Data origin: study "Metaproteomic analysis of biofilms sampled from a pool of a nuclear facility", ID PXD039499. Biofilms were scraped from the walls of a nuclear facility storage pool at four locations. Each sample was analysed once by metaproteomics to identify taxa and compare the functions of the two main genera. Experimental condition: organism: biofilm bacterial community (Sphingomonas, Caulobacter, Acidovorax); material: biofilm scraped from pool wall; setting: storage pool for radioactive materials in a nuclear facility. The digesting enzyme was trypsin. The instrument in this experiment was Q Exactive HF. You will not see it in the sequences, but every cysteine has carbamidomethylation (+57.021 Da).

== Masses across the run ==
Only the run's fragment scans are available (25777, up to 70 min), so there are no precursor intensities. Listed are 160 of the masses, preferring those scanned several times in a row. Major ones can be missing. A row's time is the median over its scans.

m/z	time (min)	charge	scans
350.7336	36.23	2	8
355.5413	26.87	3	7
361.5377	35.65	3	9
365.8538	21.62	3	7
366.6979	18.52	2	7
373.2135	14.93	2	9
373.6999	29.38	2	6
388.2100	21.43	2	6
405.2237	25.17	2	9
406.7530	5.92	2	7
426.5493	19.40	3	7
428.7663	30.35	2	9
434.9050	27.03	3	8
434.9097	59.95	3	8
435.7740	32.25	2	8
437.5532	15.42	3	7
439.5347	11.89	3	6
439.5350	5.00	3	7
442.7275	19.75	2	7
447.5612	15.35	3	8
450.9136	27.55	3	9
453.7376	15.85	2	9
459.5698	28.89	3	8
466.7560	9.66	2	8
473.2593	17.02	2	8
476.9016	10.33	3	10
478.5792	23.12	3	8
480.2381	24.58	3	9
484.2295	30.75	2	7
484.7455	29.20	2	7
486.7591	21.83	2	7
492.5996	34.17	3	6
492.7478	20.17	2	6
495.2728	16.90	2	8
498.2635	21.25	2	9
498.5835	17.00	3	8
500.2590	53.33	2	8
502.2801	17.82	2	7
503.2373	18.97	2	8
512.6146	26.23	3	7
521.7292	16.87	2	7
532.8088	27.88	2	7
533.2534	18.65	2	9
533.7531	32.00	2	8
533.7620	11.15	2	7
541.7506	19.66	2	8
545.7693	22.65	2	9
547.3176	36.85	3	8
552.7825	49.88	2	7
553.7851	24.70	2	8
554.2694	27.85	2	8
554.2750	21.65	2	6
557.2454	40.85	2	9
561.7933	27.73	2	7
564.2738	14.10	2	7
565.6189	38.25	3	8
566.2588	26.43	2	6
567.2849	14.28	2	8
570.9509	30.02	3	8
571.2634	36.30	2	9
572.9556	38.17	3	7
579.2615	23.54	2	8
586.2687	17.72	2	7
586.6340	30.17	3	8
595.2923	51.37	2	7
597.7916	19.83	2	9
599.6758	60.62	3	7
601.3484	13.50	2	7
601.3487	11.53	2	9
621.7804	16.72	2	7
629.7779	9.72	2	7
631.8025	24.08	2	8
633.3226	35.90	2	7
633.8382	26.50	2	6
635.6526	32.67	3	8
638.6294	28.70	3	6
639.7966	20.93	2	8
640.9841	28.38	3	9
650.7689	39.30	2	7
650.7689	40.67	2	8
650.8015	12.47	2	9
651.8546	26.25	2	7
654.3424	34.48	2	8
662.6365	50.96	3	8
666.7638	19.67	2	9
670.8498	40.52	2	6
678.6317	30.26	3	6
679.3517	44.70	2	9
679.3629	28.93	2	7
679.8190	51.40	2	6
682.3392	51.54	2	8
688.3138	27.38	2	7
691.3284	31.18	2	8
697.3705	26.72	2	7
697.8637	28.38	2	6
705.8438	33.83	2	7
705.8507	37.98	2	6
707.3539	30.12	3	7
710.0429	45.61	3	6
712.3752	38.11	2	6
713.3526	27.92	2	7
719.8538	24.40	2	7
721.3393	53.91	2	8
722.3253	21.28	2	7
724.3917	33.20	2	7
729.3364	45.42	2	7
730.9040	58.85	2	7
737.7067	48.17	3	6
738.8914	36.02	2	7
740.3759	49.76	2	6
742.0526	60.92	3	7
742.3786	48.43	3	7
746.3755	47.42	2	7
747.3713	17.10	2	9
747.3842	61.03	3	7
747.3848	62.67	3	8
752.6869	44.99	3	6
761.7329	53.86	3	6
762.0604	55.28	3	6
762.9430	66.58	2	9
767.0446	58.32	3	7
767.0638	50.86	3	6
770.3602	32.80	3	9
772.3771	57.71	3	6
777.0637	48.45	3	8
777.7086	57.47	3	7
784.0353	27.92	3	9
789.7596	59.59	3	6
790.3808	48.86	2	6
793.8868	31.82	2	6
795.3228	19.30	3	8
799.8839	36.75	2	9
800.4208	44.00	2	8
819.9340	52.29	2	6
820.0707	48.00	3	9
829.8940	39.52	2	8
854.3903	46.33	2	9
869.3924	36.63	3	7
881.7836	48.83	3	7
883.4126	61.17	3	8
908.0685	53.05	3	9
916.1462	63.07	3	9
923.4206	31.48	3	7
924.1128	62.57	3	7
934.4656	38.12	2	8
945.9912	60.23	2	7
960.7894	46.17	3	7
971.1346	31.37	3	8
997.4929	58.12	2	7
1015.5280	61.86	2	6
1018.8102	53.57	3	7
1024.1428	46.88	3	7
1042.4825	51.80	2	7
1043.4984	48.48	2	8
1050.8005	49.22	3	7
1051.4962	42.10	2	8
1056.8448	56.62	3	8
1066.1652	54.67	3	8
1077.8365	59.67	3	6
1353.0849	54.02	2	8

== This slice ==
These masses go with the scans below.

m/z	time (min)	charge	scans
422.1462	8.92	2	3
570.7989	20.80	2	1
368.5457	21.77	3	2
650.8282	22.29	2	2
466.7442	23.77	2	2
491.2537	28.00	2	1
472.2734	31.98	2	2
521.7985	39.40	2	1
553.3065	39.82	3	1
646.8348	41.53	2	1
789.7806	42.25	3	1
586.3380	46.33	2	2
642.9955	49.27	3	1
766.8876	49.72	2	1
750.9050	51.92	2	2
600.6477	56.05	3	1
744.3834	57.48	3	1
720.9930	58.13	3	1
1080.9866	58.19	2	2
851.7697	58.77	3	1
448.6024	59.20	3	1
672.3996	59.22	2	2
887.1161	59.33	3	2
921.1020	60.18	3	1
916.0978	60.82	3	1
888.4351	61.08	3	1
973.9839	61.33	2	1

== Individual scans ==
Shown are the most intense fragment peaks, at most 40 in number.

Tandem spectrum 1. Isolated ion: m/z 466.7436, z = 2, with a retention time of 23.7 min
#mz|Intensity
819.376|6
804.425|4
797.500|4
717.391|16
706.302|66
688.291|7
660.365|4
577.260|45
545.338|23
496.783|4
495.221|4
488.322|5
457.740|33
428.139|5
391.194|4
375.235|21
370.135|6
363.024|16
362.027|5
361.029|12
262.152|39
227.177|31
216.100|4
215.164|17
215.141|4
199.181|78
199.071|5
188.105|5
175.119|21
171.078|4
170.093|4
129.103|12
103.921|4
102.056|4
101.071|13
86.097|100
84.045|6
Possible sequences:
#1 TNDNLLSR [99%]
Assignments: imm L/I at 86.10 | y1 at 175.12 | a2 at 188.11 | b2-NH3 at 199.07 | b2 at 216.10 | y2 at 262.15 | y3 at 375.24 | b4-NH3 at 428.14 | prec-H2O²⁺ at 457.74 | y4 at 488.32 | y6 at 717.39

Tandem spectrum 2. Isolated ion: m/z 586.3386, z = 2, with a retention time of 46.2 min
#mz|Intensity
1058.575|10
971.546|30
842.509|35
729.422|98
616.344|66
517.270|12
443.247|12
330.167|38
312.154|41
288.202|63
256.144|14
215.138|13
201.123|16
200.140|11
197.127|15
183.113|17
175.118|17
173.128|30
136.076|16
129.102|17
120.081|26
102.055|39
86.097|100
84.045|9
Possible sequences:
#1 LSEIIVNDLR [99%]
Assignments: imm E-H2O at 84.05 | imm L/I at 86.10 | imm E at 102.06 | a2 at 173.13 | y1 at 175.12 | b2-H2O at 183.11 | b2 at 201.12 | y2 at 288.20 | b3-H2O at 312.15 | b3 at 330.17 | b4 at 443.25 | y4 at 517.27 | y5 at 616.34 | y6 at 729.42 | y7 at 842.51 | y8 at 971.55 | y9 at 1058.58

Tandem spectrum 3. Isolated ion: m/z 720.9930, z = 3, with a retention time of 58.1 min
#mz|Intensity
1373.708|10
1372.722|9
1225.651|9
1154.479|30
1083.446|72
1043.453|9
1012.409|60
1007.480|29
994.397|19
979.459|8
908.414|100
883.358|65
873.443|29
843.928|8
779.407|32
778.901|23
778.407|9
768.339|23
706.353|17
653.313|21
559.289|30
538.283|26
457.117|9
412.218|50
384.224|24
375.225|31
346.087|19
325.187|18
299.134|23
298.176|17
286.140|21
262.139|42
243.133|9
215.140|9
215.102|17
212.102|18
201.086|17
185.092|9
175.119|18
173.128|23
Possible sequences:
#1 SPNIFFSDVAAEDDDYLDK [99%]
Assignments: b2 at 185.09 | int AE at 201.09 | int PN at 212.10 | int DV at 215.10 | y2 at 262.14 | int DVA at 286.14 | b3 at 299.13 | int PNI at 325.19 | int DDD at 346.09 | y3 at 375.23 | a4 at 384.22 | b4 at 412.22 | y4 at 538.28 | b5 at 559.29 | y5 at 653.31 | b6 at 706.35 | y6 at 768.34 | y7 at 883.36 | b8 at 908.41 | y8-H2O at 994.40 | b9 at 1007.48 | y8 at 1012.41 | y9 at 1083.45 | y10 at 1154.48

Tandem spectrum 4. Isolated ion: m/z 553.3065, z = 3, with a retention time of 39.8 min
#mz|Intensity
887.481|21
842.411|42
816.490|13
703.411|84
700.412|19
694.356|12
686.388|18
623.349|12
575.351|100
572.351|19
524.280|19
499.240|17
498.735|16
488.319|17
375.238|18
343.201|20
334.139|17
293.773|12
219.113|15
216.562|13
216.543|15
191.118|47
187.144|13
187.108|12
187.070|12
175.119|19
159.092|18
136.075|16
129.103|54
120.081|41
Possible sequences:
#1 VGWKGEGQIQSLSLR [90%]
Assignments: a2 at 129.10 | imm W at 159.09 | y1 at 175.12 | int GE at 187.07 | y6-H2O²⁺ at 343.20 | y3 at 375.24 | y4 at 488.32 | y5 at 575.35 | y6-NH3 at 686.39 | y6 at 703.41 | y7 at 816.49 | b8 at 842.41

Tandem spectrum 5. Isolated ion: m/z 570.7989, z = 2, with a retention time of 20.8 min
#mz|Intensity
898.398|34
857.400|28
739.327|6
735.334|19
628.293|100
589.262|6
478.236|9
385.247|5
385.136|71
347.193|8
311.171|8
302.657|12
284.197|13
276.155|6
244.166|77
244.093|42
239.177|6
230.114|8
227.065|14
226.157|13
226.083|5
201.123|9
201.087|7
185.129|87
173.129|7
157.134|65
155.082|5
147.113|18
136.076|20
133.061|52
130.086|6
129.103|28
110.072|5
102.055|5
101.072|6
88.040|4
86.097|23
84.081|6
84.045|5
Possible sequences:
#1 ALVTQPGDDPK [99%]
Assignments: imm Q-NH3 at 84.05 | imm K-NH3 at 84.08 | imm L/I at 86.10 | imm D at 88.04 | imm Q at 101.07 | y1-H2O at 129.10 | y1-NH3 at 130.09 | y1 at 147.11 | int PG at 155.08 | a2 at 157.13 | int VT-CO at 173.13 | b2 at 185.13 | int VT at 201.12 | y2-H2O at 226.16 | int TQ at 230.11 | y2 at 244.17 | b3 at 284.20 | int PGDD at 385.14 | b4 at 385.25 | y6 at 628.29 | y7-NH3 at 739.33 | y8 at 857.40
Likely co-fragmented peptide: DQYEQMAEK (2+), giving b2 at 244.09 | y2 at 276.16 | y3 at 347.19 | y4 at 478.24 | y6 at 735.33 | y7 at 898.40

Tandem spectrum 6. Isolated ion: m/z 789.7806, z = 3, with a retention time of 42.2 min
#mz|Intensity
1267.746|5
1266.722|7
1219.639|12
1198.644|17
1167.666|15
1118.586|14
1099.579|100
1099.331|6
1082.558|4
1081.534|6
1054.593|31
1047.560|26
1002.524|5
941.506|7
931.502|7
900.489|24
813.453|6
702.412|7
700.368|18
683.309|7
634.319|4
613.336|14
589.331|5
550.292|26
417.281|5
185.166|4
Possible sequences:
#1 GKEILANSGLAIVPANDLGDAAKK as its M+2 isotope [90%]
Assignments: y4 at 417.28 | y11²⁺ at 550.29 | y6 at 589.33 | y7 at 702.41 | b8 at 813.45 | y9 at 931.50 | y10 at 1002.52 | b11 at 1054.59 | y11-NH3 at 1082.56 | y11 at 1099.58 | b12 at 1167.67 | y12 at 1198.64 | b13 at 1266.72

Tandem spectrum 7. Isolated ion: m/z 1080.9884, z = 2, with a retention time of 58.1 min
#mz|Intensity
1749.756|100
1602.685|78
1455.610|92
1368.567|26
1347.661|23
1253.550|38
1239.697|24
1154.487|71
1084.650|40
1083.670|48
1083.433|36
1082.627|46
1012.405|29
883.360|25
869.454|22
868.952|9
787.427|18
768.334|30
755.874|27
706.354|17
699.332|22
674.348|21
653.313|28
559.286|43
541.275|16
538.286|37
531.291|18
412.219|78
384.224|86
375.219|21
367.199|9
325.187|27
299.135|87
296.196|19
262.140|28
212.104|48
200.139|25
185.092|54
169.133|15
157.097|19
Same neutral mass as scan 3, in a different charge state and at about the same time. The peaks in common include that scan's y3, y4, y5, y6, y7, y8, y9 and y10.
Possible sequences:
#1 SPNIFFSDVAAEDDDYLDK [99%]
Assignments: a2 at 157.10 | b2 at 185.09 | int PN at 212.10 | y2 at 262.14 | b3 at 299.14 | int PNI at 325.19 | y3 at 375.22 | a4 at 384.22 | b4 at 412.22 | a5 at 531.29 | y4 at 538.29 | b5-H2O at 541.28 | b5 at 559.29 | y5 at 653.31 | b6 at 706.35 | y6 at 768.33 | y7 at 883.36 | y8 at 1012.41 | y9 at 1083.43 | y10 at 1154.49 | y11 at 1253.55 | y12 at 1368.57 | y13 at 1455.61 | y14 at 1602.69 | y15 at 1749.76

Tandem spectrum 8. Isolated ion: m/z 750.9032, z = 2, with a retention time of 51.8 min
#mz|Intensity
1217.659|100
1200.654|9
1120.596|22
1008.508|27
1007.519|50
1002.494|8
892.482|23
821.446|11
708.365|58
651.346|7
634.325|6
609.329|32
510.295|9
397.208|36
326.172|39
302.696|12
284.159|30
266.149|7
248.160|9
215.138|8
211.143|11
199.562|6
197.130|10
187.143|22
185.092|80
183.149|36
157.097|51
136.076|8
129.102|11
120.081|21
Possible sequences:
#1 SPVPLDAIGQFQTK [99%]
Assignments: imm F at 120.08 | y1-H2O at 129.10 | a2 at 157.10 | int PL-CO at 183.15 | b2 at 185.09 | int PV at 197.13 | int PL at 211.14 | y2 at 248.16 | b3-H2O at 266.15 | b3 at 284.16 | int PLD at 326.17 | int PLDA at 397.21 | int PLDAI at 510.30 | b6 at 609.33 | y5-NH3 at 634.33 | y5 at 651.35 | y6 at 708.37 | y7 at 821.45 | y8 at 892.48 | y9 at 1007.52 | y10 at 1120.60 | y11 at 1217.66

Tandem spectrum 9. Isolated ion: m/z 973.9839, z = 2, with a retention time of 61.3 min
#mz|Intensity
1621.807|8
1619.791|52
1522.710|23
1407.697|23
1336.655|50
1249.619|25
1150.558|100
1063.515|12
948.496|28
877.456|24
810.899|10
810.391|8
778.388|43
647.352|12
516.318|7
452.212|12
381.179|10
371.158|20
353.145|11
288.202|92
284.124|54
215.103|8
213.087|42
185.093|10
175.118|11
Possible sequences:
#1 VDIPDASVSDAVMMLDLR [99%]
Assignments: y1 at 175.12 | int PD-CO at 185.09 | int PD at 213.09 | b2 at 215.10 | int PDA at 284.12 | y2 at 288.20 | int PDAS at 371.16 | y4 at 516.32 | y5 at 647.35 | y6 at 778.39 | y15²⁺ at 810.39 | y15²⁺ iso1 at 810.90 | y7 at 877.46 | y8 at 948.50 | y9 at 1063.52 | y10 at 1150.56 | y11 at 1249.62 | y12 at 1336.66 | y13 at 1407.70 | y14 at 1522.71 | y15 at 1619.79

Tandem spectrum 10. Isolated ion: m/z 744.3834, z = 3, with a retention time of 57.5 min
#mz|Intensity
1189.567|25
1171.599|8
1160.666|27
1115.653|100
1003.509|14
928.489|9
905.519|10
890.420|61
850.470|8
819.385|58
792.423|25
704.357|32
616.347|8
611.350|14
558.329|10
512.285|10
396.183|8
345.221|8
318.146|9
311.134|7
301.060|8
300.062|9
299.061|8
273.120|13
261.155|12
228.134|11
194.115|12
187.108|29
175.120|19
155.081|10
Possible sequences:
#1 AAGVNVVPGYLGEIADTEEAVR as its M+1 isotope [90%]
Assignments: int PG at 155.08 | y1 at 175.12 | int AGV at 228.13 | int PGY at 318.15 | y3 at 345.22 | b5-NH3 at 396.18 | b6 at 512.29 | b7 at 611.35 | y6 at 704.36 | y7 at 819.39 | y8 at 890.42 | b10 at 928.49 | y9 at 1003.51 | y11 at 1189.57

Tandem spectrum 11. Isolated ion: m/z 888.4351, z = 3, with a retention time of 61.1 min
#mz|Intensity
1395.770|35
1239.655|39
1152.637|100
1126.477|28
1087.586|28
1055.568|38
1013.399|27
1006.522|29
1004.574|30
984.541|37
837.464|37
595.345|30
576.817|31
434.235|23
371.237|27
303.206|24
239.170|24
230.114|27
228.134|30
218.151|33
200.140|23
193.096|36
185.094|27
Possible sequences:
#1 GYEGQEFSDIAAGVSPAFIETLYAK [90%]
Assignments: a2 at 193.10 | y2-H2O at 200.14 | y2 at 218.15 | int AGV at 228.13 | y10²⁺ at 576.82 | y5 at 595.35 | y7 at 837.46 | y8 at 984.54 | b9 at 1013.40 | y9 at 1055.57 | b10 at 1126.48 | y10 at 1152.64 | y11 at 1239.66 | y13 at 1395.77

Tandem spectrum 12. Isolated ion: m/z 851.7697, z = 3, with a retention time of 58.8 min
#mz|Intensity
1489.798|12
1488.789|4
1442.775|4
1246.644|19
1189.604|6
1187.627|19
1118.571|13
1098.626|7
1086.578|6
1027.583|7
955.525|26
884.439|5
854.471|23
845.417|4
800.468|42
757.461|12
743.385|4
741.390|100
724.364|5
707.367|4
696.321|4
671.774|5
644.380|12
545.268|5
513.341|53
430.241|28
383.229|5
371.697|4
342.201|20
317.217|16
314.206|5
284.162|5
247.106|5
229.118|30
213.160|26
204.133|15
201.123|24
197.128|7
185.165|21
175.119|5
Possible sequences:
#1 DILLEDQGPEPVGAYTLPVDTGPR as its M+1 isotope [99%]
Assignments: y1 at 175.12 | int PV at 197.13 | a2 at 201.12 | b2 at 229.12 | a3 at 314.21 | b3 at 342.20 | y4 at 430.24 | y5 at 545.27 | y7-NH3 at 724.36 | y7 at 741.39 | y8 at 854.47 | b8 at 884.44 | y9 at 955.53 | y10 at 1118.57 | y12 at 1246.64 | y14 at 1442.78

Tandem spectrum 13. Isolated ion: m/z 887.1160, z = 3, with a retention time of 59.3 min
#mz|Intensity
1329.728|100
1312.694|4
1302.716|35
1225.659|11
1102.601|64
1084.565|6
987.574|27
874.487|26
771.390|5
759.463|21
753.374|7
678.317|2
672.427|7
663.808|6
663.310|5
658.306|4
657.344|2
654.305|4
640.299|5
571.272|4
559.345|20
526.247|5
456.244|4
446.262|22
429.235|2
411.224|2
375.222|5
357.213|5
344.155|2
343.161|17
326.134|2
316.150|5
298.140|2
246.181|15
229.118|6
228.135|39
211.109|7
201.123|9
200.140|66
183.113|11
Possible sequences:
#1 NLDLDSIIAEVQNQYEMIAHKSK [90%]
Assignments: a2 at 200.14 | b2-NH3 at 211.11 | b2 at 228.14 | int LDS-H2O at 298.14 | int LDS at 316.15 | b3-NH3 at 326.13 | b3 at 343.16 | int LDSI at 429.24 | b4 at 456.24 | b5 at 571.27 | b6-H2O at 640.30 | b6 at 658.31 | b7-H2O at 753.37 | b7 at 771.39 | b10 at 1084.57

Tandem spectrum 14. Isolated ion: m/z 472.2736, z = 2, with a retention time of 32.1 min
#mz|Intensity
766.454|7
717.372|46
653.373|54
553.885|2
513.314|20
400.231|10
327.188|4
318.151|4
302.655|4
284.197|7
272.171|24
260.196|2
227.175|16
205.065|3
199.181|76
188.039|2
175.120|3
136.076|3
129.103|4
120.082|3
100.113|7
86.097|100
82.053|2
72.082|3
Possible sequences:
#1 LLGM[Oxidation]LQPR [99%]
Assignments: imm L/I at 86.10 | y1 at 175.12 | a2 at 199.18 | int GM[Oxidation] at 205.07 | b2 at 227.18 | y2 at 272.17 | b3 at 284.20 | int LGM[Oxidation] at 318.15 | y3 at 400.23 | y4 at 513.31 | y6-CH4SO at 653.37 | y6 at 717.37 | y7-CH4SO at 766.45

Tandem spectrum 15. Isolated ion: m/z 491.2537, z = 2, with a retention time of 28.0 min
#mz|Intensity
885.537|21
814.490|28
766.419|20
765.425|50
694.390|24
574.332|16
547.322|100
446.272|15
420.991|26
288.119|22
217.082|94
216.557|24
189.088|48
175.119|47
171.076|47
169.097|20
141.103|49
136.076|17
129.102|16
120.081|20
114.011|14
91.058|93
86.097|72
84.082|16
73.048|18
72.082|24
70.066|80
Possible sequences:
#1 TDAFTTAVR [99%]
Assignments: imm V at 72.08 | imm F at 120.08 | y1 at 175.12 | a2 at 189.09 | b2 at 217.08 | b3 at 288.12 | y4 at 446.27 | y5 at 547.32 | y6 at 694.39 | y7 at 765.43

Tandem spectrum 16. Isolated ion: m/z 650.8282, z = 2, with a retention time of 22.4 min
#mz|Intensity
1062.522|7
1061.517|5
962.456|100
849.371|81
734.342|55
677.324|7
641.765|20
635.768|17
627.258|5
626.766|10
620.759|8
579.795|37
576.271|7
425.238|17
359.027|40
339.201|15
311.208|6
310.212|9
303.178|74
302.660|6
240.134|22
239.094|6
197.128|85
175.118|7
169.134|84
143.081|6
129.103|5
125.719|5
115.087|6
Possible sequences:
#1 AAPVIDGTTGDQR [99%]
Assignments: a2 at 115.09 | b2 at 143.08 | int PV-CO at 169.13 | y1 at 175.12 | int PV at 197.13 | b3 at 240.13 | y2 at 303.18 | int PVI at 310.21 | a4 at 311.21 | b4 at 339.20 | int PVID at 425.24 | y5 at 576.27 | y11²⁺ at 579.80 | y6 at 677.32 | y7 at 734.34 | y8 at 849.37 | y9 at 962.46 | y10 at 1061.52 | y10 iso1 at 1062.52

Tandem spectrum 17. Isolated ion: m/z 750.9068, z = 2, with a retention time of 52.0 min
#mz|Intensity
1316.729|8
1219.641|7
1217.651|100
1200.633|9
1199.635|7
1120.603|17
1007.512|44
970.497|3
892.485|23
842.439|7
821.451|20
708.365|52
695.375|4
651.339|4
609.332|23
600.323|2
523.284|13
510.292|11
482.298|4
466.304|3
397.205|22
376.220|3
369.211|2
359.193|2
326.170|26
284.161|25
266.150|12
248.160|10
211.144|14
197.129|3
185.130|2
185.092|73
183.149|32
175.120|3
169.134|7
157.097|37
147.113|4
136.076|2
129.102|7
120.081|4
The same precursor as scan 8 and at about the same time. Shared peaks include scan 8's y2, y5, y6, y7, y8, y9, y10 and y11.
Possible sequences:
#1 SPVPLDAIGQFQTK [99%]
Assignments: imm F at 120.08 | y1-H2O at 129.10 | y1 at 147.11 | a2 at 157.10 | int PV-CO at 169.13 | int PL-CO at 183.15 | b2 at 185.09 | int AI at 185.13 | int PV at 197.13 | int PL at 211.14 | y2 at 248.16 | b3-H2O at 266.15 | b3 at 284.16 | int PLD at 326.17 | y3-NH3 at 359.19 | y3 at 376.22 | int PLDA at 397.21 | int PLDAI at 510.29 | y4 at 523.28 | y11-H2O²⁺ at 600.32 | b6 at 609.33 | y5 at 651.34 | y6 at 708.37 | y7 at 821.45 | y8 at 892.49 | y9 at 1007.51 | y10 at 1120.60 | y11-H2O at 1199.64 | y11-NH3 at 1200.63 | y11 at 1217.65 | y12 at 1316.73

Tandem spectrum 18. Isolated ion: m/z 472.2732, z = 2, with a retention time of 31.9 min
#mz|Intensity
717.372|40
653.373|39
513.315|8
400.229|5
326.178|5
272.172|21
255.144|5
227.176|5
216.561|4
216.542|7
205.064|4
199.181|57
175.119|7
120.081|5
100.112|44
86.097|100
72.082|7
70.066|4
The same precursor as scan 14 and at about the same time. Shared peaks include scan 14's b2, y1, y2, y3, y4 and y6.
Possible sequences:
#1 LLGM[Oxidation]LQPR [99%]
Assignments: imm P at 70.07 | imm L/I at 86.10 | y1 at 175.12 | a2 at 199.18 | int GM[Oxidation] at 205.06 | b2 at 227.18 | y2-NH3 at 255.14 | y2 at 272.17 | y3 at 400.23 | y4 at 513.32 | y6-CH4SO at 653.37 | y6 at 717.37

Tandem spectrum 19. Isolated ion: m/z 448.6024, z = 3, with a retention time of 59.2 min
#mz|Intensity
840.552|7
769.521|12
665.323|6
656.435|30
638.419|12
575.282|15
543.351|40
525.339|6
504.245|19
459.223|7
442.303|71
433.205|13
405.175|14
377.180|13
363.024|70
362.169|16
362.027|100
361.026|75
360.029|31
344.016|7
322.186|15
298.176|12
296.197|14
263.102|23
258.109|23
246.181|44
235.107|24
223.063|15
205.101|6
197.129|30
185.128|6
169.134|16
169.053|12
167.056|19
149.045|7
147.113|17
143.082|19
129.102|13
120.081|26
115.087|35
Possible sequences:
#1 AADFVALLTPVVK [99%]
Assignments: a2 at 115.09 | imm F at 120.08 | y1-H2O at 129.10 | b2 at 143.08 | y1 at 147.11 | int PV-CO at 169.13 | int AL at 185.13 | int PV at 197.13 | int DF-CO at 235.11 | y2 at 246.18 | b3 at 258.11 | int DF at 263.10 | int PVV at 296.20 | int TPV at 298.18 | int DFV at 362.17 | a4 at 377.18 | b4 at 405.18 | int ADFV at 433.21 | y4 at 442.30 | b5 at 504.25 | y5-H2O at 525.34 | y5 at 543.35 | b6 at 575.28 | y6-H2O at 638.42 | y6 at 656.44 | y7 at 769.52 | y8 at 840.55

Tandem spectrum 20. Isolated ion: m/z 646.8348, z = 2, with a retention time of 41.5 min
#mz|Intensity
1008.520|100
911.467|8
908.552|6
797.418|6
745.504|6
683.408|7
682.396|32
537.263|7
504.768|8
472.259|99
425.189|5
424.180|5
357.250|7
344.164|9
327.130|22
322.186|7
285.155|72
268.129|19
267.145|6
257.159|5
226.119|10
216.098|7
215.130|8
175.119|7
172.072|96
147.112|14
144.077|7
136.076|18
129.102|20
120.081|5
Possible sequences:
#1 NGIPNDPLPPMK [99%]
Assignments: y1-H2O at 129.10 | a2 at 144.08 | y1 at 147.11 | b2 at 172.07 | a3 at 257.16 | b3-H2O at 267.15 | b3-NH3 at 268.13 | b3 at 285.16 | int PND at 327.13 | int PNDP at 424.18 | y4 at 472.26 | y9²⁺ at 504.77 | int PNDPL at 537.26 | y6 at 682.40 | y7 at 797.42 | y8 at 911.47 | y9 at 1008.52

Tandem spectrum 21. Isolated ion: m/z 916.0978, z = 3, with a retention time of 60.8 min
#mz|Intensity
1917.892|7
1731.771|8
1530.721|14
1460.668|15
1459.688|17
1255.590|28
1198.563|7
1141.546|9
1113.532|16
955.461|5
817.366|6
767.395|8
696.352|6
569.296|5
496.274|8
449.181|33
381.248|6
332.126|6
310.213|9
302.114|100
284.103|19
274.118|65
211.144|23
Possible sequences:
#1 DWFAPIVADAEAGFGGPLNCHEIMK as its M+1 isotope [90%]
Assignments: int PI at 211.14 | a2 at 274.12 | b2-H2O at 284.10 | b2 at 302.11 | int PIV at 310.21 | int APIV at 381.25 | b3 at 449.18 | int PIVAD at 496.27 | y6 at 817.37 | y21²⁺ at 1113.53 | y9 at 1141.55 | y10 at 1198.56 | y11 at 1255.59 | y13 at 1459.69 | y14 at 1530.72

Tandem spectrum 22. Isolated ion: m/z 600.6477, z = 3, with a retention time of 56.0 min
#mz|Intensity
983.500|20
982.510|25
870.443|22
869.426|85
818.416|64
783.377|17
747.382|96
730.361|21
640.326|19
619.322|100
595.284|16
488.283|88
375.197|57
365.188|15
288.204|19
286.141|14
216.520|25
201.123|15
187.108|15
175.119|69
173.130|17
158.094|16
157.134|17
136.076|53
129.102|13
Possible sequences:
#1 GAIHNFTAGLAQMLAER [99%]
Assignments: y1-NH3 at 158.09 | y1 at 175.12 | y6-H2O²⁺ at 365.19 | y3 at 375.20 | y4 at 488.28 | y5 at 619.32 | b6 at 640.33 | y6-NH3 at 730.36 | y6 at 747.38 | y7 at 818.42 | b9 at 869.43 | b10 at 982.51

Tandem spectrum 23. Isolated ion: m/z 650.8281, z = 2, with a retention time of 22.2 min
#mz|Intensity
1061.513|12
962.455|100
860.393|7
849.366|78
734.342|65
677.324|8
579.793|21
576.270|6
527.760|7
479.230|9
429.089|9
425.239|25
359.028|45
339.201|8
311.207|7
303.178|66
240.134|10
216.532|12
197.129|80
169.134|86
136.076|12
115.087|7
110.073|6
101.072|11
Same precursor as scan 16 and at about the same time. Shared peaks include that scan's y2, y5, y6, y7, y8, y9, y10 and y11²⁺.
Possible sequences:
#1 AAPVIDGTTGDQR [99%]
Assignments: imm Q at 101.07 | a2 at 115.09 | int PV-CO at 169.13 | int PV at 197.13 | b3 at 240.13 | y2 at 303.18 | a4 at 311.21 | b4 at 339.20 | int PVID at 425.24 | y5 at 576.27 | y11²⁺ at 579.79 | y6 at 677.32 | y7 at 734.34 | y8 at 849.37 | y9 at 962.46 | y10 at 1061.51

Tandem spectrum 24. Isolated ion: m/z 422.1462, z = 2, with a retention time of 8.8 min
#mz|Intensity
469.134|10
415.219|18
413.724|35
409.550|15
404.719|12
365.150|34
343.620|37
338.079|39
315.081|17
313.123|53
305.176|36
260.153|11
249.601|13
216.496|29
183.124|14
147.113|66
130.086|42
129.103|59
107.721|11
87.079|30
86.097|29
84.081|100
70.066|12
Possible sequences: no reliable match

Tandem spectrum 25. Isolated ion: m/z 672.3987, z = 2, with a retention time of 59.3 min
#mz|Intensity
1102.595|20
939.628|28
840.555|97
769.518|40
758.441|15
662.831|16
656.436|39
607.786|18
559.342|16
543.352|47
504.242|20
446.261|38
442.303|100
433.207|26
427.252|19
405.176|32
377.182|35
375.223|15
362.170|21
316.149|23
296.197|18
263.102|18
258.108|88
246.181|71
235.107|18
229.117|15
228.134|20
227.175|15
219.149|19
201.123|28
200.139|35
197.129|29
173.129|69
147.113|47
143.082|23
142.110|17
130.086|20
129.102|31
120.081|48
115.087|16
Same neutral mass as scan 19, at another charge and at about the same time. Shared peaks include scan 19's b5, y1, y2, y4, y5, y6, y7 and y8.
Possible sequences:
#1 AADFVALLTPVVK [99%]
Assignments: a2 at 115.09 | imm F at 120.08 | y1-H2O at 129.10 | y1-NH3 at 130.09 | b2 at 143.08 | y1 at 147.11 | int PV at 197.13 | int LL at 227.18 | int DF-CO at 235.11 | y2 at 246.18 | b3 at 258.11 | int DF at 263.10 | int PVV at 296.20 | int DFV at 362.17 | a4 at 377.18 | b4 at 405.18 | int ADFV at 433.21 | y4 at 442.30 | b5 at 504.24 | y5 at 543.35 | y6 at 656.44 | y7 at 769.52 | y8 at 840.56 | y9 at 939.63

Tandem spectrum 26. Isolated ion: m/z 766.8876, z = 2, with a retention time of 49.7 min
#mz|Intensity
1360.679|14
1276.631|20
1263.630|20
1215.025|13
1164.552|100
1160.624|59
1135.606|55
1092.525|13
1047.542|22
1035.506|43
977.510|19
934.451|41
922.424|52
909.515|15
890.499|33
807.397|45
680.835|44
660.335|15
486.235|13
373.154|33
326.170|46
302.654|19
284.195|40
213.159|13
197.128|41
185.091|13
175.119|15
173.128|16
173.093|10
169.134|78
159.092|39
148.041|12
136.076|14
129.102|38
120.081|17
Possible sequences:
#1 ATPVELDFEQVER [90%]
Assignments: imm F at 120.08 | b2 at 173.09 | y1 at 175.12 | int PVE at 326.17 | y5 at 660.34 | y11²⁺ at 680.84 | y6 at 807.40 | y7 at 922.42 | y8 at 1035.51 | y9 at 1164.55 | y10 at 1263.63 | y11 at 1360.68

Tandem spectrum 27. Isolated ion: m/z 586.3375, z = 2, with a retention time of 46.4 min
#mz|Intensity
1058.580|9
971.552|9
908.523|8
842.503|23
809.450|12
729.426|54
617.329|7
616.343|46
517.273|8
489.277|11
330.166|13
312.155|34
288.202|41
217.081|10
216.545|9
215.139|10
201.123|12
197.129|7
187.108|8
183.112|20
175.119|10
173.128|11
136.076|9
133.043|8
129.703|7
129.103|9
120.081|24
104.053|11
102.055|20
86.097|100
The same precursor as scan 2 and at about the same time. The peaks in common include that scan's y1, y2, y4, y5, y6, y7, y8 and y9.
Possible sequences:
#1 LSEIIVNDLR [99%]
Assignments: imm L/I at 86.10 | imm E at 102.06 | a2 at 173.13 | y1 at 175.12 | b2-H2O at 183.11 | b2 at 201.12 | int SE at 217.08 | y2 at 288.20 | b3-H2O at 312.16 | b3 at 330.17 | y4 at 517.27 | y5 at 616.34 | y6 at 729.43 | y7 at 842.50 | y8 at 971.55 | y9 at 1058.58

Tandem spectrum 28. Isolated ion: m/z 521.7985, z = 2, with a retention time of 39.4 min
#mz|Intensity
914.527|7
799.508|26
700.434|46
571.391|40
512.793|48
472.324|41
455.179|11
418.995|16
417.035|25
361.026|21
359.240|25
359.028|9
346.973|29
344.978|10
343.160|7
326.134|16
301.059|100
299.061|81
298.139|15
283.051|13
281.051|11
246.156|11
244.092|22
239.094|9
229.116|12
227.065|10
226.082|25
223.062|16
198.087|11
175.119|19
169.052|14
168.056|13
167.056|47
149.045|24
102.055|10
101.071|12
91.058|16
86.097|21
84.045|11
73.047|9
Possible sequences:
#1 QDVEVILAR [99%]
Assignments: imm E-H2O at 84.05 | imm L/I at 86.10 | a1 at 101.07 | imm E at 102.06 | y1 at 175.12 | b2-H2O at 226.08 | b2-NH3 at 227.07 | b2 at 244.09 | y2 at 246.16 | b3-NH3 at 326.13 | b3 at 343.16 | y3 at 359.24 | b4-NH3 at 455.18 | y4 at 472.32 | prec-H2O²⁺ at 512.79 | y5 at 571.39 | y6 at 700.43 | y7 at 799.51 | y8 at 914.53

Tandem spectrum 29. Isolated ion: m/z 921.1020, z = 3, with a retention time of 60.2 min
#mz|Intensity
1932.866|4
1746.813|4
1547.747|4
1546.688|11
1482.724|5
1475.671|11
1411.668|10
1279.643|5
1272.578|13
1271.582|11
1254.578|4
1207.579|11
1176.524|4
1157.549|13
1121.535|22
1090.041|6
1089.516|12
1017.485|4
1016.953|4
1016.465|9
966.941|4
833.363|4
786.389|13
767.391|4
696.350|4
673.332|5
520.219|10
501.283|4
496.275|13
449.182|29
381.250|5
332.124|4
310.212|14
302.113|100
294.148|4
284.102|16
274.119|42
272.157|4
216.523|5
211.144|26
Possible sequences:
#1 DWFAPIVADAEAGFGGPLNCHEIM[Oxidation]K [90%]
Assignments: int PI at 211.14 | a2 at 274.12 | b2-H2O at 284.10 | y2 at 294.15 | b2 at 302.11 | int PIV at 310.21 | int APIV at 381.25 | b3 at 449.18 | int PIVAD at 496.28 | b4 at 520.22 | y5 at 673.33 | y6 at 833.36 | y18²⁺ at 966.94 | y19²⁺ at 1016.47 | y21²⁺ at 1121.54 | y9 at 1157.55 | y11-NH3 at 1254.58 | y11 at 1271.58 | y11 iso1 at 1272.58 | y13 at 1475.67 | y14-CH4SO at 1482.72 | y14 at 1546.69 | b15 at 1547.75 | y16 at 1746.81 | y18 at 1932.87

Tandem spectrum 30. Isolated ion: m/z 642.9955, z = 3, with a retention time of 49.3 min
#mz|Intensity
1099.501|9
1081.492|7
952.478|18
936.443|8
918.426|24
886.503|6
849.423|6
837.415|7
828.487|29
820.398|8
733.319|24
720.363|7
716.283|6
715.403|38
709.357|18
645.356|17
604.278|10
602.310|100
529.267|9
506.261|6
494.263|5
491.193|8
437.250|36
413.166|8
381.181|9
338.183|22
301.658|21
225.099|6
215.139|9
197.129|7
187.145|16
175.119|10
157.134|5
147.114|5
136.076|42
Possible sequences:
#1 SHLVPGEESYILPCLGR [99%]
Assignments: imm Y at 136.08 | y1 at 175.12 | int VP at 197.13 | b2 at 225.10 | y5²⁺ at 301.66 | b3 at 338.18 | int PGEE at 413.17 | b4 at 437.25 | y5 at 602.31 | y6 at 715.40 | b7 at 720.36 | y7 at 828.49 | b8 at 849.42 | b9-H2O at 918.43 | b9 at 936.44 | b10-H2O at 1081.49 | b10 at 1099.50
Likely co-fragmented peptide: TM[Oxidation]QNLEIELQSQLSM[Oxidation]K (3+), giving y1 at 147.11 | y3 at 381.18 | b4 at 491.19 | y4 at 494.26 | b5 at 604.28 | y6 at 709.36 | b6 at 733.32 | y7 at 837.42

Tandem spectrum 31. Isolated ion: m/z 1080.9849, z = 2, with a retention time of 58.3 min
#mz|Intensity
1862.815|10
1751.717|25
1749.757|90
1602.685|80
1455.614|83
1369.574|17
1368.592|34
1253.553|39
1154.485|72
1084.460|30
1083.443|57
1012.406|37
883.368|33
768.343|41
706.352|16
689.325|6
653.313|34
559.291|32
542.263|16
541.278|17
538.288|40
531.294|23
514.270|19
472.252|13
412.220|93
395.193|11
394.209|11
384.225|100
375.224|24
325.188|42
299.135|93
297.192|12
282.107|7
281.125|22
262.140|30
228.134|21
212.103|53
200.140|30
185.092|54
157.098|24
The same neutral mass as scan 3, at another charge and at about the same time. Shared peaks include scan 3's y3, y4, y5, y6, y7, y8, y9 and y10.
Possible sequences:
#1 SPNIFFSDVAAEDDDYLDK [99%]
Assignments: a2 at 157.10 | b2 at 185.09 | int NI-CO at 200.14 | int PN at 212.10 | int NI at 228.13 | y2 at 262.14 | b3-H2O at 281.13 | b3-NH3 at 282.11 | b3 at 299.14 | int PNI at 325.19 | y3 at 375.22 | a4 at 384.23 | b4-H2O at 394.21 | b4-NH3 at 395.19 | b4 at 412.22 | int PNIF at 472.25 | a5 at 531.29 | y4 at 538.29 | b5-H2O at 541.28 | b5-NH3 at 542.26 | b5 at 559.29 | y5 at 653.31 | b6-NH3 at 689.33 | b6 at 706.35 | y6 at 768.34 | y7 at 883.37 | y8 at 1012.41 | y9 at 1083.44 | y10 at 1154.49 | y11 at 1253.55 | y12 at 1368.59 | y13 at 1455.61 | y14 at 1602.69 | y15 at 1749.76

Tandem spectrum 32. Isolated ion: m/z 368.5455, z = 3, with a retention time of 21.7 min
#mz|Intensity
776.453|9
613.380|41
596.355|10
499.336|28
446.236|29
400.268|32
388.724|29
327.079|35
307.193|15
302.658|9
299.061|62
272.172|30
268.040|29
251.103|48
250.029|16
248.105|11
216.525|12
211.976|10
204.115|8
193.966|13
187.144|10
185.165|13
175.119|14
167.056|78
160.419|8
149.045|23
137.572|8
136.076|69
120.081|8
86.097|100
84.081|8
Possible sequences:
#1 VLDYNVKPR [99%]
Assignments: imm K-NH3 at 84.08 | imm L/I at 86.10 | imm Y at 136.08 | y1 at 175.12 | a2 at 185.17 | y2 at 272.17 | y5²⁺ at 307.19 | y6²⁺ at 388.72 | y3 at 400.27 | y7²⁺ at 446.24 | y4 at 499.34 | y5-NH3 at 596.36 | y5 at 613.38

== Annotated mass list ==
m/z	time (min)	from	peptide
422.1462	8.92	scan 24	unlabelled
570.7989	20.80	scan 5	ALVTQPGDDPK
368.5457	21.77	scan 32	VLDYNVKPR
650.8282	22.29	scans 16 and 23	AAPVIDGTTGDQR
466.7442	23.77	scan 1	TNDNLLSR
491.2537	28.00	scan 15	TDAFTTAVR
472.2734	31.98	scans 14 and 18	LLGM[Oxidation]LQPR
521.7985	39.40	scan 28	QDVEVILAR
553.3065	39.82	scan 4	VGWKGEGQIQSLSLR
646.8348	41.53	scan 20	NGIPNDPLPPMK
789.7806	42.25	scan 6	GKEILANSGLAIVPANDLGDAAKK as its M+2 isotope
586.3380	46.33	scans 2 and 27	LSEIIVNDLR
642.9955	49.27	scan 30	SHLVPGEESYILPCLGR
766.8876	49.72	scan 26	ATPVELDFEQVER
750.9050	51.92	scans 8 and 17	SPVPLDAIGQFQTK
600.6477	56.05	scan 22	GAIHNFTAGLAQMLAER
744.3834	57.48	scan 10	AAGVNVVPGYLGEIADTEEAVR as its M+1 isotope
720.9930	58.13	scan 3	SPNIFFSDVAAEDDDYLDK
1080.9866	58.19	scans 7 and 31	SPNIFFSDVAAEDDDYLDK
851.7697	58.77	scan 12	DILLEDQGPEPVGAYTLPVDTGPR as its M+1 isotope
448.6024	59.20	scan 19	AADFVALLTPVVK
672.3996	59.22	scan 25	AADFVALLTPVVK
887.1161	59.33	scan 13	NLDLDSIIAEVQNQYEMIAHKSK
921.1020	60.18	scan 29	DWFAPIVADAEAGFGGPLNCHEIM[Oxidation]K
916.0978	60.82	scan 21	DWFAPIVADAEAGFGGPLNCHEIMK as its M+1 isotope
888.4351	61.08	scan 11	GYEGQEFSDIAAGVSPAFIETLYAK
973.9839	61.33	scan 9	VDIPDASVSDAVMMLDLR